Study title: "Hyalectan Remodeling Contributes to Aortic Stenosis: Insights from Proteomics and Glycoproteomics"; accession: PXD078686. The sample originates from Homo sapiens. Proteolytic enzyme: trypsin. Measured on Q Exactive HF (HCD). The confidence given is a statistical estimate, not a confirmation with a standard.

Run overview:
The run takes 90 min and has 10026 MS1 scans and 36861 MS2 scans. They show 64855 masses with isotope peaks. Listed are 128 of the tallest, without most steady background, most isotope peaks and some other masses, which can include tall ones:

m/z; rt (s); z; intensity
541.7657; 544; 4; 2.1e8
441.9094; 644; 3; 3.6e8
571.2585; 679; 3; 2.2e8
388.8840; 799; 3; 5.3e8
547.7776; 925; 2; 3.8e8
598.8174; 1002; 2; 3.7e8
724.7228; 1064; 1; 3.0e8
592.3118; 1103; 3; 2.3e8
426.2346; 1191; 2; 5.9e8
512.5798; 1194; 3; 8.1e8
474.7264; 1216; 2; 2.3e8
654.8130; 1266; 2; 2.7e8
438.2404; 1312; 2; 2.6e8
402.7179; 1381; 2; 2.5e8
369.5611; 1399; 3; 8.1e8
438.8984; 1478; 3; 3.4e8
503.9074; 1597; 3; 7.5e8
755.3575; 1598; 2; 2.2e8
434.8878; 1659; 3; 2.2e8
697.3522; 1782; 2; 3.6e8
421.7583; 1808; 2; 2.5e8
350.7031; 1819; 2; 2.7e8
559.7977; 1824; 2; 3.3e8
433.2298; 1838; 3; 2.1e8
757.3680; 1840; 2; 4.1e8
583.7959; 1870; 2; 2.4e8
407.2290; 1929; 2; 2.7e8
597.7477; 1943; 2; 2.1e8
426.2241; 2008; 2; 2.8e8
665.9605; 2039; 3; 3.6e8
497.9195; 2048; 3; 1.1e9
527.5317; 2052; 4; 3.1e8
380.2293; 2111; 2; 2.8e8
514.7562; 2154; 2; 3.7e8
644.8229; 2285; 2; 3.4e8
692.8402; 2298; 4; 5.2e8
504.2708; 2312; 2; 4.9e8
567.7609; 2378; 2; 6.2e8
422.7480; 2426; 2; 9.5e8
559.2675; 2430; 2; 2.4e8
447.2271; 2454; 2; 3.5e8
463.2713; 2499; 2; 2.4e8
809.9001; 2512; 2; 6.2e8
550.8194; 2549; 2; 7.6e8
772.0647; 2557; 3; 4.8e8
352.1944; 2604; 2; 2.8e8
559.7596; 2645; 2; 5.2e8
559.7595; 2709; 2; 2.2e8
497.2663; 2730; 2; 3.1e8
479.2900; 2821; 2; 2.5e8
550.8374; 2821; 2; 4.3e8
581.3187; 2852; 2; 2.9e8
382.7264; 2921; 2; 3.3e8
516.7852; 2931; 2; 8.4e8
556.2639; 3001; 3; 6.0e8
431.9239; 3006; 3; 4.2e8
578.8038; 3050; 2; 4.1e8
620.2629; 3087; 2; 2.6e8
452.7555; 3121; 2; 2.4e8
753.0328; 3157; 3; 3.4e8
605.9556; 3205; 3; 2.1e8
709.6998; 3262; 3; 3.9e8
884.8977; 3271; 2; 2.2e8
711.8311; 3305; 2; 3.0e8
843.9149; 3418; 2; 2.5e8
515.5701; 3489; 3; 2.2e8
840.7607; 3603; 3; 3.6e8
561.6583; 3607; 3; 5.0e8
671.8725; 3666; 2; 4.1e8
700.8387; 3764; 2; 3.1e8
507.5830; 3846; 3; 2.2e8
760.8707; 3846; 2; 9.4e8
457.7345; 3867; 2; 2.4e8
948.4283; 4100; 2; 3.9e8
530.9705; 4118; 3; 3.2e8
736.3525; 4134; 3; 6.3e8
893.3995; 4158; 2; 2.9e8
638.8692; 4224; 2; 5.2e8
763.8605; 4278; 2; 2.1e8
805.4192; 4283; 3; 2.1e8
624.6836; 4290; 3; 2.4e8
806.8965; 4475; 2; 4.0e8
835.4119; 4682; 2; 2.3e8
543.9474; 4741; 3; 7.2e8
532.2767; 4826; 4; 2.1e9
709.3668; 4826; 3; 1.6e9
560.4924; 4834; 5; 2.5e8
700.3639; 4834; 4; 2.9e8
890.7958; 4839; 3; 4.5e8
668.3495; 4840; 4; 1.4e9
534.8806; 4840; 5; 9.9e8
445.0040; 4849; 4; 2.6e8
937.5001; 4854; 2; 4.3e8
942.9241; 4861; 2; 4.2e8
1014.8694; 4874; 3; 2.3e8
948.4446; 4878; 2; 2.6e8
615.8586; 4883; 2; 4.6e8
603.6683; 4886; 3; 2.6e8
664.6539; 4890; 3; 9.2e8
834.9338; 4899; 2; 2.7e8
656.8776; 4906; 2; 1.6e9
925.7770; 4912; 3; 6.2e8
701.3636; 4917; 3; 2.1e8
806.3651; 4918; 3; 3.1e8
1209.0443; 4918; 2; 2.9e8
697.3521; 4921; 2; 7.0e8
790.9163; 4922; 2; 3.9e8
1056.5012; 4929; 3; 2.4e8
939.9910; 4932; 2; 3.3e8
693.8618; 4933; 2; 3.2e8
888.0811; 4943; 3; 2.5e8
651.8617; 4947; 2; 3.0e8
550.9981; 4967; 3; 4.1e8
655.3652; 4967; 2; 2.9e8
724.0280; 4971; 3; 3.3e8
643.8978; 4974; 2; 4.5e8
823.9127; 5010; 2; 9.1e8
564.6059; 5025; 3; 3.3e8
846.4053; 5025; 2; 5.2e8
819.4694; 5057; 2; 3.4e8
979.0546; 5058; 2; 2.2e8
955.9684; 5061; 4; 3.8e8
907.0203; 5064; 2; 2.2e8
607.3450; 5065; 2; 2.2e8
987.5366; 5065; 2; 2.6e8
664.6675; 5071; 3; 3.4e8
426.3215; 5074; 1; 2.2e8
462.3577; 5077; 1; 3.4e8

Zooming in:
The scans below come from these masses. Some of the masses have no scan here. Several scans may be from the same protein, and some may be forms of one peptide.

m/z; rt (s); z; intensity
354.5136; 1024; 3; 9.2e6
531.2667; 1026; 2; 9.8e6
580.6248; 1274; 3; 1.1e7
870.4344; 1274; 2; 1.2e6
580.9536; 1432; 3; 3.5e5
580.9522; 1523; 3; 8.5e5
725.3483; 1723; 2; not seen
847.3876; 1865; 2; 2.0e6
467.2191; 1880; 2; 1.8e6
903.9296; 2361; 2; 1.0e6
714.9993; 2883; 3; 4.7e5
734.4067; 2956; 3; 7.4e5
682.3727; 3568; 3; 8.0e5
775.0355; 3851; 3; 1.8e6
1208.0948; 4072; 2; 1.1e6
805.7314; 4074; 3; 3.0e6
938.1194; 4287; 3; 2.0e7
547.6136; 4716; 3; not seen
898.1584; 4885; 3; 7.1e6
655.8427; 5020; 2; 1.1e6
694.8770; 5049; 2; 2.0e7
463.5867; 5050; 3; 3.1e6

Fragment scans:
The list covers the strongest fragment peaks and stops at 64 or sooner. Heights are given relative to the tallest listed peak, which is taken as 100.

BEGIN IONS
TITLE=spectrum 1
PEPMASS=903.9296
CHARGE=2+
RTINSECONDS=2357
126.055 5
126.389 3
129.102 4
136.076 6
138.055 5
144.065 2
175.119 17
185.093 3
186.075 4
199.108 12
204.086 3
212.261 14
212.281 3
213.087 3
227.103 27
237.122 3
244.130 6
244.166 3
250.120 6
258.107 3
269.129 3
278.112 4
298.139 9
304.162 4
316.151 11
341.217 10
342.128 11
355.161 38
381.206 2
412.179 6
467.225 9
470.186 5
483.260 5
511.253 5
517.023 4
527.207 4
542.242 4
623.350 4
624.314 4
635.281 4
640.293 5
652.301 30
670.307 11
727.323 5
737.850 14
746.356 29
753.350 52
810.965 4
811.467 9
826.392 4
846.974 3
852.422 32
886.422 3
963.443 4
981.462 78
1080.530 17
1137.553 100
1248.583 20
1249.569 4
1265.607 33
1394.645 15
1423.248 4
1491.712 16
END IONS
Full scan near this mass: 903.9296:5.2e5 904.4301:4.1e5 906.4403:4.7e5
Peptide candidates:
  LSDPEQGVEVTGQYER, 0.99
From: Inter-alpha-trypsin inhibitor heavy chain H4 (ITIH4, Q14624)
Annotated peaks:
136.076: immonium Y
175.119: y1
185.093: internal DP-CO
199.108: internal PE-CO
213.087: internal DP
227.103: internal PE
258.107: internal EQ
298.139: b3-H2O
304.162: y2
316.151: b3
342.128: internal DPE
355.161: internal PEQ
412.179: internal PEQG
467.225: y3
470.186: internal DPEQ
511.253: internal PEQGV
542.242: b5
624.314: y11-H2O^2
635.281: y5-NH3
640.293: internal PEQGVE
652.301: y5
670.307: b6
727.323: b7
737.850: y13-NH3^2
746.356: y13^2
753.350: y6
826.392: b8
852.422: y7
963.443: y8-H2O
981.462: y8
1080.530: y9
1137.553: y10
1248.583: y11-NH3
1265.607: y11
1394.645: y12
1491.712: y13

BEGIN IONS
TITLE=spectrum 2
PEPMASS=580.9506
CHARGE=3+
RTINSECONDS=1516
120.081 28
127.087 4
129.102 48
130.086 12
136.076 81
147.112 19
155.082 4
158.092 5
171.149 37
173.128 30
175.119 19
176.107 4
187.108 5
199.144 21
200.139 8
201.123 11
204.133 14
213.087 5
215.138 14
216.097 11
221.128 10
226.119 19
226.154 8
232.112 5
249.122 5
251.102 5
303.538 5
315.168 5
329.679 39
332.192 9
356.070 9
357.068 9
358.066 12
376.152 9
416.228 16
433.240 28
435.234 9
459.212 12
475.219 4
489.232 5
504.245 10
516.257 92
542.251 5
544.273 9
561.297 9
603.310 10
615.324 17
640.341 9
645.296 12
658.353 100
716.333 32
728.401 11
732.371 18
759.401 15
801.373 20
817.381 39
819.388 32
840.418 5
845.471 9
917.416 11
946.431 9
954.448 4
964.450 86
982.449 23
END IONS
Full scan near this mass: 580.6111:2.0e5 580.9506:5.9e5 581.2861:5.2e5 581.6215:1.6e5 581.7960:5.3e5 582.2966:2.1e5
Peptide candidates:
  KPYN[+0.9840]VESYTPQTQGK, 0.98
From: Complement component C8 beta chain (C8B, P07358)
Annotated peaks:
129.102: y1-H2O
130.086: y1-NH3
136.076: immonium Y
147.112: y1
187.108: y2-NH3
204.133: y2
226.119: internal PQ
226.154: b2
251.102: internal SY
315.168: y3-NH3
329.679: y6^2
332.192: y3
376.152: internal PYN[+0.9840]
433.240: y4
475.219: internal PYN[+0.9840]V
504.245: b4
542.251: b9^2
544.273: y5-NH3
561.297: y5
603.310: b5
640.341: y6-H2O
658.353: y6
759.401: y7
801.373: b7-H2O
819.388: b7
954.448: a8
964.450: b8-H2O
982.449: b8

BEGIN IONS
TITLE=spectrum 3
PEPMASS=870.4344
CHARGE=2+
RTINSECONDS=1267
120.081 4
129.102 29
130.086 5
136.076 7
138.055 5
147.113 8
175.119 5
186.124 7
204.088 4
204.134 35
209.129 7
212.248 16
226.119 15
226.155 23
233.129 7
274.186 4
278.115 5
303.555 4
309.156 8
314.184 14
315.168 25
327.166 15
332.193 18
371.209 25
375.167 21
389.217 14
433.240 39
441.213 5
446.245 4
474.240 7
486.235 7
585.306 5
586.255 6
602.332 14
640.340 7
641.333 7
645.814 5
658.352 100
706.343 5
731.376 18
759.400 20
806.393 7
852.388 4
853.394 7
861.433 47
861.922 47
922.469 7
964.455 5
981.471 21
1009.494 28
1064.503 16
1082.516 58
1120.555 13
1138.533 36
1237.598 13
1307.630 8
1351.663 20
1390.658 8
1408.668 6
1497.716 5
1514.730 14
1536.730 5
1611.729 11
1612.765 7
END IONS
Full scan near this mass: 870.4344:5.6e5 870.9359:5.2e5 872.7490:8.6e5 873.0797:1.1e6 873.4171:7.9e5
Compared with scan 2, this peptide measures about 0.98 Da lighter. Shared peaks include that scan's b2, y1, y2, y3, y4, y6 and y7. Moved by the same mass: scan 2's b5 to 602.332, b8 to 981.471.
Peptide candidates:
  KPYNVESYTPQTQGK, 0.99
From: Complement component C8 beta chain (C8B, P07358)
Annotated peaks:
129.102: y1-H2O
130.086: y1-NH3
136.076: immonium Y
147.113: y1
186.124: y2-H2O
204.134: y2
209.129: b2-NH3
226.119: internal PQ
226.155: b2
278.115: internal YN
309.156: internal TPQ-H2O
314.184: y3-H2O
315.168: y3-NH3
327.166: internal TPQ
332.193: y3
371.209: b3-H2O
375.167: internal PYN
389.217: b3
433.240: y4
486.235: b4-NH3
585.306: b5-NH3
602.332: b5
640.340: y6-H2O
641.333: y6-NH3
645.814: b11-NH3^2
658.352: y6
731.376: b6
759.400: y7
806.393: y14^2
861.433: prec-H2O^2
861.922: prec-NH3^2
922.469: y8
964.455: b8-NH3
981.471: b8
1009.494: y9
1064.503: b9-H2O
1082.516: b9
1138.533: y10
1237.598: y11
1307.630: b11
1351.663: y12
1390.658: b12-H2O
1408.668: b12
1514.730: y13
1536.730: b13

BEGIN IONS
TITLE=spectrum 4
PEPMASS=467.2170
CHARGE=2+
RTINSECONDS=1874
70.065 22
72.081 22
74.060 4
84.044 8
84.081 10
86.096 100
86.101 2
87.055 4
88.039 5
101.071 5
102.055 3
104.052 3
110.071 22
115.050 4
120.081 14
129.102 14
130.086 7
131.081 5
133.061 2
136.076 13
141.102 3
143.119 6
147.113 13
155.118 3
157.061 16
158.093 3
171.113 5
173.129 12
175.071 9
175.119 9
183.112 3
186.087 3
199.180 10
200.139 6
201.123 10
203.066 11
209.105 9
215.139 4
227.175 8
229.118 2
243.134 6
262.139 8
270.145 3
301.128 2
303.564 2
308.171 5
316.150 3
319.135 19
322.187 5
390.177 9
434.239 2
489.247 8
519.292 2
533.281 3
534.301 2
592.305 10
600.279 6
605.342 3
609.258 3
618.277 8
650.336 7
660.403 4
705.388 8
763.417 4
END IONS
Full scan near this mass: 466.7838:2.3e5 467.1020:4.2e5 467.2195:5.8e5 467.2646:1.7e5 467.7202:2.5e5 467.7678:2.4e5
Peptide candidates:
  SDLEVAHY, 0.70
  something unlisted, 0.30
From: Complement component C8 beta chain (C8B, P07358), if the peptide is right
Annotated peaks:
72.081: immonium V
84.044: immonium E-H2O
86.096: immonium L/I
88.039: immonium D
102.055: immonium E
110.071: immonium H
136.076: immonium Y
143.119: internal VA-CO
171.113: internal VA
175.071: a2
201.123: internal DL-CO
203.066: b2
209.105: internal AH
215.139: internal LE-CO
229.118: internal DL
243.134: internal LE
301.128: y2-H2O
308.171: internal VAH
316.150: b3
319.135: y2
390.177: y3
489.247: y4
600.279: y5-H2O

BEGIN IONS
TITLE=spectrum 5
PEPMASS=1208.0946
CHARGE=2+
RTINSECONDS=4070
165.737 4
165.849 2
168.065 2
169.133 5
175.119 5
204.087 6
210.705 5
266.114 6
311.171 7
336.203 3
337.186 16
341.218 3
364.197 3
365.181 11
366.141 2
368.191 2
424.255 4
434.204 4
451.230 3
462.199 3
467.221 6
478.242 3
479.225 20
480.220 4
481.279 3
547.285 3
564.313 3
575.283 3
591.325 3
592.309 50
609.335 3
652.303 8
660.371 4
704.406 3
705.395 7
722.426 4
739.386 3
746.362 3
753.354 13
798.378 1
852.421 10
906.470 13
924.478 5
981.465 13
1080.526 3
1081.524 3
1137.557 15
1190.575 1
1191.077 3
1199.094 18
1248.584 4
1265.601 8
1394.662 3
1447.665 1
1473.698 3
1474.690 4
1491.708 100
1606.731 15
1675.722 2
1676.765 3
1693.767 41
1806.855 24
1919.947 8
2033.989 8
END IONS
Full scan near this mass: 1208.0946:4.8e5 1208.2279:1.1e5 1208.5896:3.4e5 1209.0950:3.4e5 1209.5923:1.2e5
Relative to scan 1, the neutral mass is about 608.33 Da heavier. The peaks in common include that scan's y7, y8, y9, y10, y11, y12, y13 and y13^2. Moved by the same mass: scan 1's b3 to 924.478 (b9 here).
Peptide candidates:
  QGPVNLLSDPEQGVEVTGQYER, 0.99
From: Inter-alpha-trypsin inhibitor heavy chain H4 (ITIH4, Q14624)
Annotated peaks:
175.119: y1
266.114: b3-NH3
311.171: internal PVN
341.218: internal NLL
364.197: b4-H2O
365.181: b4-NH3
368.191: internal GPVN
424.255: internal PVNL
467.221: y3
478.242: b5-H2O
479.225: b5-NH3
591.325: b6-H2O
592.309: b6-NH3
609.335: b6
652.303: y5
704.406: b7-H2O
705.395: b7-NH3
722.426: b7
746.362: y13^2
753.354: y6
852.421: y7
906.470: b9-H2O
924.478: b9
981.465: y8
1080.526: y9
1081.524: y9+i
1137.557: y10
1199.094: prec-H2O^2
1248.584: y11-NH3
1265.601: y11
1394.662: y12
1473.698: y13-H2O
1474.690: y13-NH3
1491.708: y13
1606.731: y14
1693.767: y15
1806.855: y16
1919.947: y17
2033.989: y18

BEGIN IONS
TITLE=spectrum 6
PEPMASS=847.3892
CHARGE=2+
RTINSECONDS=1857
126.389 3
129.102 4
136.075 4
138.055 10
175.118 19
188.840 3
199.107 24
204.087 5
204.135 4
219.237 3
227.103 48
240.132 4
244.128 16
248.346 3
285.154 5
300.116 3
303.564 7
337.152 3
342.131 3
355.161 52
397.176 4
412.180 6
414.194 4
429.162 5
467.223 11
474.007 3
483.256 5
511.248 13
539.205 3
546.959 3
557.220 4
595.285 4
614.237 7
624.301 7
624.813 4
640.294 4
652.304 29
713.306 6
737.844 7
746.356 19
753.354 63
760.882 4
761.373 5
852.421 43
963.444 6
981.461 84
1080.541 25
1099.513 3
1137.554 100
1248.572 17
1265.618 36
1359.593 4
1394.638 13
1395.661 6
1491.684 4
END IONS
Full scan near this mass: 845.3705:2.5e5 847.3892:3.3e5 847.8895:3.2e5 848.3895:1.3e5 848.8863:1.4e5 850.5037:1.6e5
Against scan 1, this peptide measures about 113.08 Da lighter. Shared peaks include that scan's y7, y8, y9, y10, y11, y12, y13 and y13^2. Moved by the same mass: scan 1's b5 to 429.162 (b4 here), b6 to 557.220 (b5 here), b7 to 614.237 (b6 here), b8 to 713.306 (b7 here).
Peptide candidates:
  SDPEQGVEVTGQYER, 0.99
From: Inter-alpha-trypsin inhibitor heavy chain H4 (ITIH4, Q14624)
Annotated peaks:
136.075: immonium Y
175.118: y1
199.107: internal PE-CO
227.103: internal PE
285.154: internal QGV
300.116: b3
337.152: internal PEQ-H2O
342.131: internal DPE
355.161: internal PEQ
412.180: internal PEQG
414.194: internal EQGV
429.162: b4
467.223: y3
511.248: internal PEQGV
539.205: b5-H2O
557.220: b5
595.285: y4
614.237: b6
624.301: y11-H2O^2
640.294: internal PEQGVE
652.304: y5
713.306: b7
737.844: y13-NH3^2
746.356: y13^2
753.354: y6
852.421: y7
963.444: y8-H2O
981.461: y8
1080.541: y9
1137.554: y10
1248.572: y11-NH3
1265.618: y11
1394.638: y12
1491.684: y13

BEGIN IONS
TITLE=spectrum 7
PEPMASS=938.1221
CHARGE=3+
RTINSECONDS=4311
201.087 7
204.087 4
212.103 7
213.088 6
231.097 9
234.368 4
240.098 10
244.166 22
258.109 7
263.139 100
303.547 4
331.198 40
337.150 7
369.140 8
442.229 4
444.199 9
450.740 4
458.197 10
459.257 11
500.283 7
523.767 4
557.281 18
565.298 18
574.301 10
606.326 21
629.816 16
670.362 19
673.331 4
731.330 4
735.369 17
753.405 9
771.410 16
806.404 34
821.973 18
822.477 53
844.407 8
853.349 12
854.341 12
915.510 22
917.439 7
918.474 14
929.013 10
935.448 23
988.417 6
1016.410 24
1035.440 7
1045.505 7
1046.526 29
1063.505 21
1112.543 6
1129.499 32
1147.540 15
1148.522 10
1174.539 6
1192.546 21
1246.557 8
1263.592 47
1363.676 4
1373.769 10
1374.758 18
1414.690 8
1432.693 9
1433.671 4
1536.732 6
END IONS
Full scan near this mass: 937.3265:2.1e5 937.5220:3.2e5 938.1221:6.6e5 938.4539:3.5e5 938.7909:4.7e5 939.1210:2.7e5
Peptide candidates:
  LPTQNITFQTESSVAEQEAEFQSPK picked at isotope +3, 0.50
  LPTQN[+0.9840]ITFQTESSVAEQEAEFQSPK picked at isotope +2, 0.25
  LPTQNITFQ[+0.9840]TESSVAEQEAEFQSPK picked at isotope +2, 0.15
  LPTQ[+0.9840]NITFQTESSVAEQEAEFQSPK picked at isotope +2, 0.05
The extra dalton could be deamidation or an isotope peak.
From: Inter-alpha-trypsin inhibitor heavy chain H4 (ITIH4, Q14624)
Annotated peaks (best match):
244.166: y2
331.198: y3
442.229: y4-NH3
459.257: y4
606.326: y5
735.369: y6
806.404: y7
917.439: y8-H2O
935.448: y8
1045.505: y9-H2O
1063.505: y9
1174.539: y10-H2O
1192.546: y10
1246.557: y11-NH3
1263.592: y11
1536.732: y14

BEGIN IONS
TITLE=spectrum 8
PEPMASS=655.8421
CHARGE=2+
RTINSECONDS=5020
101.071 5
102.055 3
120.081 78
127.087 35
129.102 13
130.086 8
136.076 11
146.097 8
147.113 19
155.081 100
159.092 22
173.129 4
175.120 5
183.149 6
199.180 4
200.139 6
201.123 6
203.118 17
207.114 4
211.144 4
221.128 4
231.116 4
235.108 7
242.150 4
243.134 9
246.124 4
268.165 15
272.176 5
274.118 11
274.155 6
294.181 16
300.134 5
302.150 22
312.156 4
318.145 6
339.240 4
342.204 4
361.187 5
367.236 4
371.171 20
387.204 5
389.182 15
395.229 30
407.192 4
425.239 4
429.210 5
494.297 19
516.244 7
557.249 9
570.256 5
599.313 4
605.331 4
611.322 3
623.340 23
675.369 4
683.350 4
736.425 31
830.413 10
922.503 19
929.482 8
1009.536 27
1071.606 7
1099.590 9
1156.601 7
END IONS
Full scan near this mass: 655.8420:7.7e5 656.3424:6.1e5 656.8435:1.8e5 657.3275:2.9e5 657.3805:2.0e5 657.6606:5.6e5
Peptide candidates:
  [+26.0157]-AGFSWIEVTFK, 0.90
From: Inter-alpha-trypsin inhibitor heavy chain H4 (ITIH4, Q14624)
Annotated peaks:
102.055: immonium E
120.081: immonium F
127.087: a2
129.102: y1-H2O
130.086: y1-NH3
147.113: y1
155.081: b2
159.092: immonium W
173.129: internal VT-CO
201.123: internal VT
207.114: internal FS-CO
235.108: internal FS
243.134: internal IE
246.124: internal SW-CO
274.118: internal SW
274.155: a3
294.181: y2
302.150: b3
342.204: internal IEV
361.187: a4
371.171: b4-H2O
387.204: internal SWI
389.182: b4
395.229: y3
429.210: internal WIE
494.297: y4
516.244: internal SWIE
557.249: b5-H2O
605.331: y5-H2O
623.340: y5
736.425: y6
922.503: y7
1009.536: y8
1156.601: y9

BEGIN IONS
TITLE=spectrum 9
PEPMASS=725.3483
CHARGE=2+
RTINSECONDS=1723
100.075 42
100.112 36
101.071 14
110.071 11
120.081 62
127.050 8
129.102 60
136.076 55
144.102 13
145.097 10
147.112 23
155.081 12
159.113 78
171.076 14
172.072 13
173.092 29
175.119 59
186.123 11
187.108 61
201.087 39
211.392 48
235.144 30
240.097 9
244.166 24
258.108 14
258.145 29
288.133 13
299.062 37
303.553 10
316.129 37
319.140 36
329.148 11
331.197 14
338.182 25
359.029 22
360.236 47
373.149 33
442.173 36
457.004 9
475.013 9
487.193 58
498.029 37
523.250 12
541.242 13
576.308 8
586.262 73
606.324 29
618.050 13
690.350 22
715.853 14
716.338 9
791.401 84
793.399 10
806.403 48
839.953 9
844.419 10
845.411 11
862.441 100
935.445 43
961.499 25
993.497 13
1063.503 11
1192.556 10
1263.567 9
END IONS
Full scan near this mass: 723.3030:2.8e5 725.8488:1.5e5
Peptide candidates:
  SVAEQEAEFQSPK, 0.99
From: Inter-alpha-trypsin inhibitor heavy chain H4 (ITIH4, Q14624)
Annotated peaks:
101.071: immonium Q
120.081: immonium F
129.102: y1-H2O
147.112: y1
159.113: a2
187.108: b2
244.166: y2
258.145: b3
329.148: internal AEQ
331.197: y3
523.250: y9-H2O^2
606.324: y5
716.338: prec-H2O^2
806.403: y7
935.445: y8
1063.503: y9
1192.556: y10

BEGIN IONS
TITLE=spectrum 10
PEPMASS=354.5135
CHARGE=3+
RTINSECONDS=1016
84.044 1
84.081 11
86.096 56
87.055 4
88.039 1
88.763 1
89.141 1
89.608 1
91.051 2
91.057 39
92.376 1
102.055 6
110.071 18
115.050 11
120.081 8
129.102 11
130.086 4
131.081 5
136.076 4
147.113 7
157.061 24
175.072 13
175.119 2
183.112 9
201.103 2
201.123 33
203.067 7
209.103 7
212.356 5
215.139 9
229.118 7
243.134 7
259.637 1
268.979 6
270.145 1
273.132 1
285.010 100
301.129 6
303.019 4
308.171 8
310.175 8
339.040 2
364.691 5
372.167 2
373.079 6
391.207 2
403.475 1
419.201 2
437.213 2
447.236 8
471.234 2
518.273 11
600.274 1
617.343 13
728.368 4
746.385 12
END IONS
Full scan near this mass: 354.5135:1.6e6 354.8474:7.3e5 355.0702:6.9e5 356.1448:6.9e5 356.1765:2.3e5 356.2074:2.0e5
Peptide candidates:
  SDLEVAHYK, 0.99
From: Complement component C8 beta chain (C8B, P07358)
Annotated peaks:
84.044: immonium E-H2O
84.081: immonium K-NH3
86.096: immonium L/I
88.039: immonium D
102.055: immonium E
110.071: immonium H
129.102: y1-H2O
130.086: y1-NH3
136.076: immonium Y
147.113: y1
175.072: a2
203.067: b2
259.637: y4^2
308.171: internal VAH
310.175: y2
364.691: y6-H2O^2
372.167: internal AHY
437.213: internal EVAH
447.236: y3
471.234: internal VAHY
518.273: y4
617.343: y5
728.368: y6-H2O
746.385: y6

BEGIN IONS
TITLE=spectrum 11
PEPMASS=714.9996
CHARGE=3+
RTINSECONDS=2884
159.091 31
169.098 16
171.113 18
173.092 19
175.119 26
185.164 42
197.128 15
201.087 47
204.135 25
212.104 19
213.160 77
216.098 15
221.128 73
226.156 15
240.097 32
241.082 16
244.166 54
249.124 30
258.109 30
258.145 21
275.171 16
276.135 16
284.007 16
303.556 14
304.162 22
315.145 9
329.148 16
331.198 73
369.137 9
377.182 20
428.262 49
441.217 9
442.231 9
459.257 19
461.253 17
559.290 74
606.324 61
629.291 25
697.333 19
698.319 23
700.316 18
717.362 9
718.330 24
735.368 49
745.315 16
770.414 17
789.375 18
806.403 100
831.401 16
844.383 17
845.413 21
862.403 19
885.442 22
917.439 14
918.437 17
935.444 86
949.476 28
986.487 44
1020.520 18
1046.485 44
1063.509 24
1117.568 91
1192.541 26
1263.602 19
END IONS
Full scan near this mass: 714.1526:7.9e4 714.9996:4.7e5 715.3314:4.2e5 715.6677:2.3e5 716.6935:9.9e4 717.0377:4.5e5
Compared with scan 9, this peptide measures about 693.29 Da heavier. Recurring here: scan 9's y2, y3, y5, y7, y8, y9 and y10.
Peptide candidates:
  TFQTESSVAEQEAEFQSPK, 0.99
From: Inter-alpha-trypsin inhibitor heavy chain H4 (ITIH4, Q14624)
Annotated peaks:
171.113: internal VA
173.092: internal AE-CO
201.087: internal AE
216.098: internal QS
221.128: a2
226.156: y2-H2O
240.097: internal EQ-H2O
244.166: y2
249.124: b2
258.109: internal EQ
258.145: internal SVA
276.135: internal FQ
329.148: internal AEQ
331.198: y3
377.182: b3
442.231: y4-NH3
459.257: y4
606.324: y5
717.362: y6-H2O
735.368: y6
789.375: y7-NH3
806.403: y7
917.439: y8-H2O
935.444: y8
1046.485: y9-NH3
1063.509: y9
1192.541: y10

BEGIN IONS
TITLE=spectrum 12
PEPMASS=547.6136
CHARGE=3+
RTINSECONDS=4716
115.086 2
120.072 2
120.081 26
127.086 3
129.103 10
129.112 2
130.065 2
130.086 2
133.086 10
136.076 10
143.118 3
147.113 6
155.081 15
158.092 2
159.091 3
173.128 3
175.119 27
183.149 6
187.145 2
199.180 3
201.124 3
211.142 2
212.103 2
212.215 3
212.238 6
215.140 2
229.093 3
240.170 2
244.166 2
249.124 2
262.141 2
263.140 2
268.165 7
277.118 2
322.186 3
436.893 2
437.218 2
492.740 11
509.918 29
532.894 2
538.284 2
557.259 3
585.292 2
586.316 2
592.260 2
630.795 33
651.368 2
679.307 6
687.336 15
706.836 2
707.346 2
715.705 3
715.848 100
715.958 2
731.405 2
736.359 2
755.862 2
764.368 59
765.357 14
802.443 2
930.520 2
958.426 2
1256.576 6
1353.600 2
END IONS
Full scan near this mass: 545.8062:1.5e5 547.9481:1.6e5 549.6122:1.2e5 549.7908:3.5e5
Peptide candidates:
  IPGIFELGISSQSDR, carrying a sodium ion in place of a proton (+21.982 Da) at an undetermined site, 0.90
From: Complement component C8 beta chain (C8B, P07358)
Annotated peaks:
120.081: immonium F
127.086: internal PG-CO
129.112: immonium R
155.081: internal PG
158.092: y1-NH3
173.128: internal IS-CO
175.119: y1
183.149: a2
201.124: internal IS
211.142: b2
240.170: a3
268.165: b3
509.918: y14^3
557.259: y10^2
592.260: y5
630.795: y11^2
679.307: y6
687.336: y12^2
706.836: y13-H2O^2
715.848: y13^2
755.862: y14-NH3^2
764.368: y14^2

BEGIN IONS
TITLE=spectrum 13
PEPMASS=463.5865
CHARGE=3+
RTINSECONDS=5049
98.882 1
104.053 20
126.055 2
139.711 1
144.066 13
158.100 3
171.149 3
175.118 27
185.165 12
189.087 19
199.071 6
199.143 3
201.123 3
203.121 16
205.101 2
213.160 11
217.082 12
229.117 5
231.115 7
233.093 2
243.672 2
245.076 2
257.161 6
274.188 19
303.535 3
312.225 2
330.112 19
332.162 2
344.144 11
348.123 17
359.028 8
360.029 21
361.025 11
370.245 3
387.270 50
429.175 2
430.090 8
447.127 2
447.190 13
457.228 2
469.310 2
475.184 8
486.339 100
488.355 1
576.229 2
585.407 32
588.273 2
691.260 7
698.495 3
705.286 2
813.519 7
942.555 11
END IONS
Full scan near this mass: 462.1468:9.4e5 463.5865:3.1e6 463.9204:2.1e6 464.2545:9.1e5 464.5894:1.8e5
Peptide candidates:
  DTMVEDLVVLVR, 0.99
From: Complement component C8 beta chain (C8B, P07358)
Annotated peaks:
104.053: immonium M
171.149: internal VV-CO
175.118: y1
185.165: internal LV-CO
189.087: a2
199.071: b2-H2O
199.143: internal VV
201.123: internal VE-CO
203.121: internal MV-CO
205.101: internal TM-CO
213.160: internal LV
217.082: b2
229.117: internal VE
231.115: internal MV
233.093: internal TM
243.672: y4^2
245.076: internal ED
257.161: y2-NH3
274.188: y2
312.225: internal LVV
330.112: b3-H2O
332.162: internal TMV
344.144: internal VED
348.123: b3
370.245: y3-NH3
387.270: y3
429.175: b4-H2O
447.190: b4
457.228: internal VEDL
469.310: y4-NH3
475.184: internal MVED
486.339: y4
576.229: b5
585.407: y5
691.260: b6
698.495: y6
813.519: y7
942.555: y8

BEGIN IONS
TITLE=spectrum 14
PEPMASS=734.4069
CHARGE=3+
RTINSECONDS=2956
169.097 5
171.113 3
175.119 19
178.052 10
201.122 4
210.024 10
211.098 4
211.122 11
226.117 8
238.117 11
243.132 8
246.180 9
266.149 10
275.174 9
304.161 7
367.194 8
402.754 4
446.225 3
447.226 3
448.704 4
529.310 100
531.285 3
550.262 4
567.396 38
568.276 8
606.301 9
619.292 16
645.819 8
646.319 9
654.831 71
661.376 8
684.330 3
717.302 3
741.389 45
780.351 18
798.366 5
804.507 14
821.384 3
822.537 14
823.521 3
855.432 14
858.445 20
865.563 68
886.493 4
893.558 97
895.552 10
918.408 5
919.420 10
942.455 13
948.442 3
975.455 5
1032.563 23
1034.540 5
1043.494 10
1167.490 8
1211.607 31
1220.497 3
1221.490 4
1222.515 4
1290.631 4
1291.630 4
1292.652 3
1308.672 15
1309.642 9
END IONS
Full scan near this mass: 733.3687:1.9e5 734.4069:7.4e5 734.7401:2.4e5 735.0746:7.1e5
Peptide candidates:
  RLAILPASAPPATSNPDPAVSR, 0.90
From: Inter-alpha-trypsin inhibitor heavy chain H4 (ITIH4, Q14624)
Annotated peaks:
169.097: internal PA
171.113: internal AV
175.119: y1
266.149: internal APP
402.754: b8-H2O^2
529.310: y5
567.396: b5
568.276: internal PPATSN
606.301: y12^2
645.819: y13-H2O^2
646.319: y13-NH3^2
654.831: y13^2
741.389: y7
804.507: b8-H2O
855.432: y8
865.563: a9
893.558: b9
942.455: y9
1211.607: y12
1290.631: y13-H2O
1291.630: y13-NH3
1308.672: y13

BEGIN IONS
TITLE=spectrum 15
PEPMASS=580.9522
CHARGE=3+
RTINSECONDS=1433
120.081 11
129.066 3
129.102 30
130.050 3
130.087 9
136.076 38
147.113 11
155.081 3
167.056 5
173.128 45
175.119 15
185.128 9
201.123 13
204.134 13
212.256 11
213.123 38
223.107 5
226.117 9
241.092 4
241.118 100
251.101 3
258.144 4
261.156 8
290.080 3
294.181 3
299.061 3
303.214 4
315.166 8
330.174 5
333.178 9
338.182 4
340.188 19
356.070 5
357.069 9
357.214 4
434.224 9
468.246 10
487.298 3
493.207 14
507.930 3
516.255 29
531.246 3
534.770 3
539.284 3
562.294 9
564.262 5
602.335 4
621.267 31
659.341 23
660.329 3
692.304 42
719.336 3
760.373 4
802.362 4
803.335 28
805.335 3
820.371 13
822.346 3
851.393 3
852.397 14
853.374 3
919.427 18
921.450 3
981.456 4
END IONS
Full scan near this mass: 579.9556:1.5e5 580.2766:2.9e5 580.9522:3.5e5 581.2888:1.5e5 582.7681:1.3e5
Against scan 3, this peptide measures about 0.98 Da heavier. Shared peaks include scan 3's b5, b8, y1 and y2. Moved by the same mass: that scan's y3 to 333.178, y4 to 434.224, y6 to 659.341, y7 to 760.373.
Peptide candidates:
  KPYNVESYTPQTQ[+0.9840]GK, 0.99
From: Complement component C8 beta chain (C8B, P07358)
Annotated peaks:
129.102: y1-H2O
130.087: y1-NH3
136.076: immonium Y
147.113: y1
204.134: y2
315.166: y3-H2O
330.174: y6^2
333.178: y3
434.224: y4
562.294: y5
602.335: b5
659.341: y6
760.373: y7
981.456: b8

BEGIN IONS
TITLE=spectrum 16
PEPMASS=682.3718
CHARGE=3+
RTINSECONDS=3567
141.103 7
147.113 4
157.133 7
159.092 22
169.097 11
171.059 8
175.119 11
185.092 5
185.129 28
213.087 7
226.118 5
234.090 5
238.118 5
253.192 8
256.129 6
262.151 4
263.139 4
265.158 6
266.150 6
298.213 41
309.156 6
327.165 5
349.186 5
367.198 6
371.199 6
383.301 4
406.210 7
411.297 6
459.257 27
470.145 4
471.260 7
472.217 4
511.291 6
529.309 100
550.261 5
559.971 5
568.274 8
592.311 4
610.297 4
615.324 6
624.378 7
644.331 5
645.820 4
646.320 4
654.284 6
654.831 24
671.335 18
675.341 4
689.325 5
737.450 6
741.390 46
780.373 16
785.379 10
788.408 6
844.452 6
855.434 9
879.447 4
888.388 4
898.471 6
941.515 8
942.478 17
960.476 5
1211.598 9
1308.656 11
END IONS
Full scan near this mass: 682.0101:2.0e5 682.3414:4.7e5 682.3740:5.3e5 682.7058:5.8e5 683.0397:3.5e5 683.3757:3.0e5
Compared with scan 14, this peptide measures about 156.11 Da lighter. The peaks in common include that scan's y1, y5, y7, y8, y12, y13 and y13^2. Shifted by that mass: that scan's b5 to 411.297 (b4 here), b9 to 737.450 (b8 here).
Peptide candidates:
  LAILPASAPPATSNPDPAVSR, 0.99
From: Inter-alpha-trypsin inhibitor heavy chain H4 (ITIH4, Q14624)
Annotated peaks:
141.103: internal PA-CO
157.133: a2
169.097: internal PA
175.119: y1
185.092: internal PD-CO
185.129: b2
213.087: internal PD
238.118: internal PAS-H2O
256.129: internal PAS
262.151: y2
265.158: y5^2
266.150: internal APP
298.213: b3
327.165: internal PASA
367.198: internal PPAT
371.199: y7^2
383.301: a4
411.297: b4
529.309: y5
568.274: internal PPATSN
644.331: y6
645.820: y13-H2O^2
646.320: y13-NH3^2
654.831: y13^2
737.450: b8
741.390: y7
855.434: y8
1211.598: y12
1308.656: y13

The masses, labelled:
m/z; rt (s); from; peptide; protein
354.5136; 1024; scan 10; SDLEVAHYK; C8B
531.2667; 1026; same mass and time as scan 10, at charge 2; SDLEVAHYK; C8B
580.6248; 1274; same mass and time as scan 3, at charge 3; KPYNVESYTPQTQGK; C8B
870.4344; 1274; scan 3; KPYNVESYTPQTQGK; C8B
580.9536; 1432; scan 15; KPYNVESYTPQTQ[+0.9840]GK; C8B
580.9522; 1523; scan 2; KPYN[+0.9840]VESYTPQTQGK; C8B
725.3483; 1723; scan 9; SVAEQEAEFQSPK; ITIH4
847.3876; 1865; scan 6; SDPEQGVEVTGQYER; ITIH4
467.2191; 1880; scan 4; SDLEVAHY (uncertain); C8B, if the peptide is right
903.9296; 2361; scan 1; LSDPEQGVEVTGQYER; ITIH4
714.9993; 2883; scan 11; TFQTESSVAEQEAEFQSPK; ITIH4
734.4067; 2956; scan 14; RLAILPASAPPATSNPDPAVSR; ITIH4
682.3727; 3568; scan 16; LAILPASAPPATSNPDPAVSR; ITIH4
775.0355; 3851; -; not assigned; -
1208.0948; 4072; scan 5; QGPVNLLSDPEQGVEVTGQYER; ITIH4
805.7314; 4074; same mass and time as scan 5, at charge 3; QGPVNLLSDPEQGVEVTGQYER; ITIH4
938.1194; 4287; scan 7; LPTQNITFQTESSVAEQEAEFQSPK picked at isotope +3 (uncertain); ITIH4
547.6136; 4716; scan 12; IPGIFELGISSQSDR plus a sodium ion in place of a proton (+21.982 Da), site not determined; C8B
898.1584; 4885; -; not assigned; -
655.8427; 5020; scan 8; [+26.0157]-AGFSWIEVTFK; ITIH4
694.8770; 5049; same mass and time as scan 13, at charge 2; DTMVEDLVVLVR; C8B
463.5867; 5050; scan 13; DTMVEDLVVLVR; C8B

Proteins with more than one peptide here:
- Scans 1, 5, 6, 7, 8, 9, 11, 14 and 16: 9 peptides of Inter-alpha-trypsin inhibitor heavy chain H4 (ITIH4, Q14624). These scans cover residues 513-537, 689-710, 754-775 and 778-788 of its 930 residues.
- Scans 2, 3, 10, 12, 13 and 15: 4 peptides of Complement component C8 beta chain (C8B, P07358). These scans cover residues 212-226, 260-274, 297-305 and 417-428 of its 591 residues. Scan 4 may belong here too.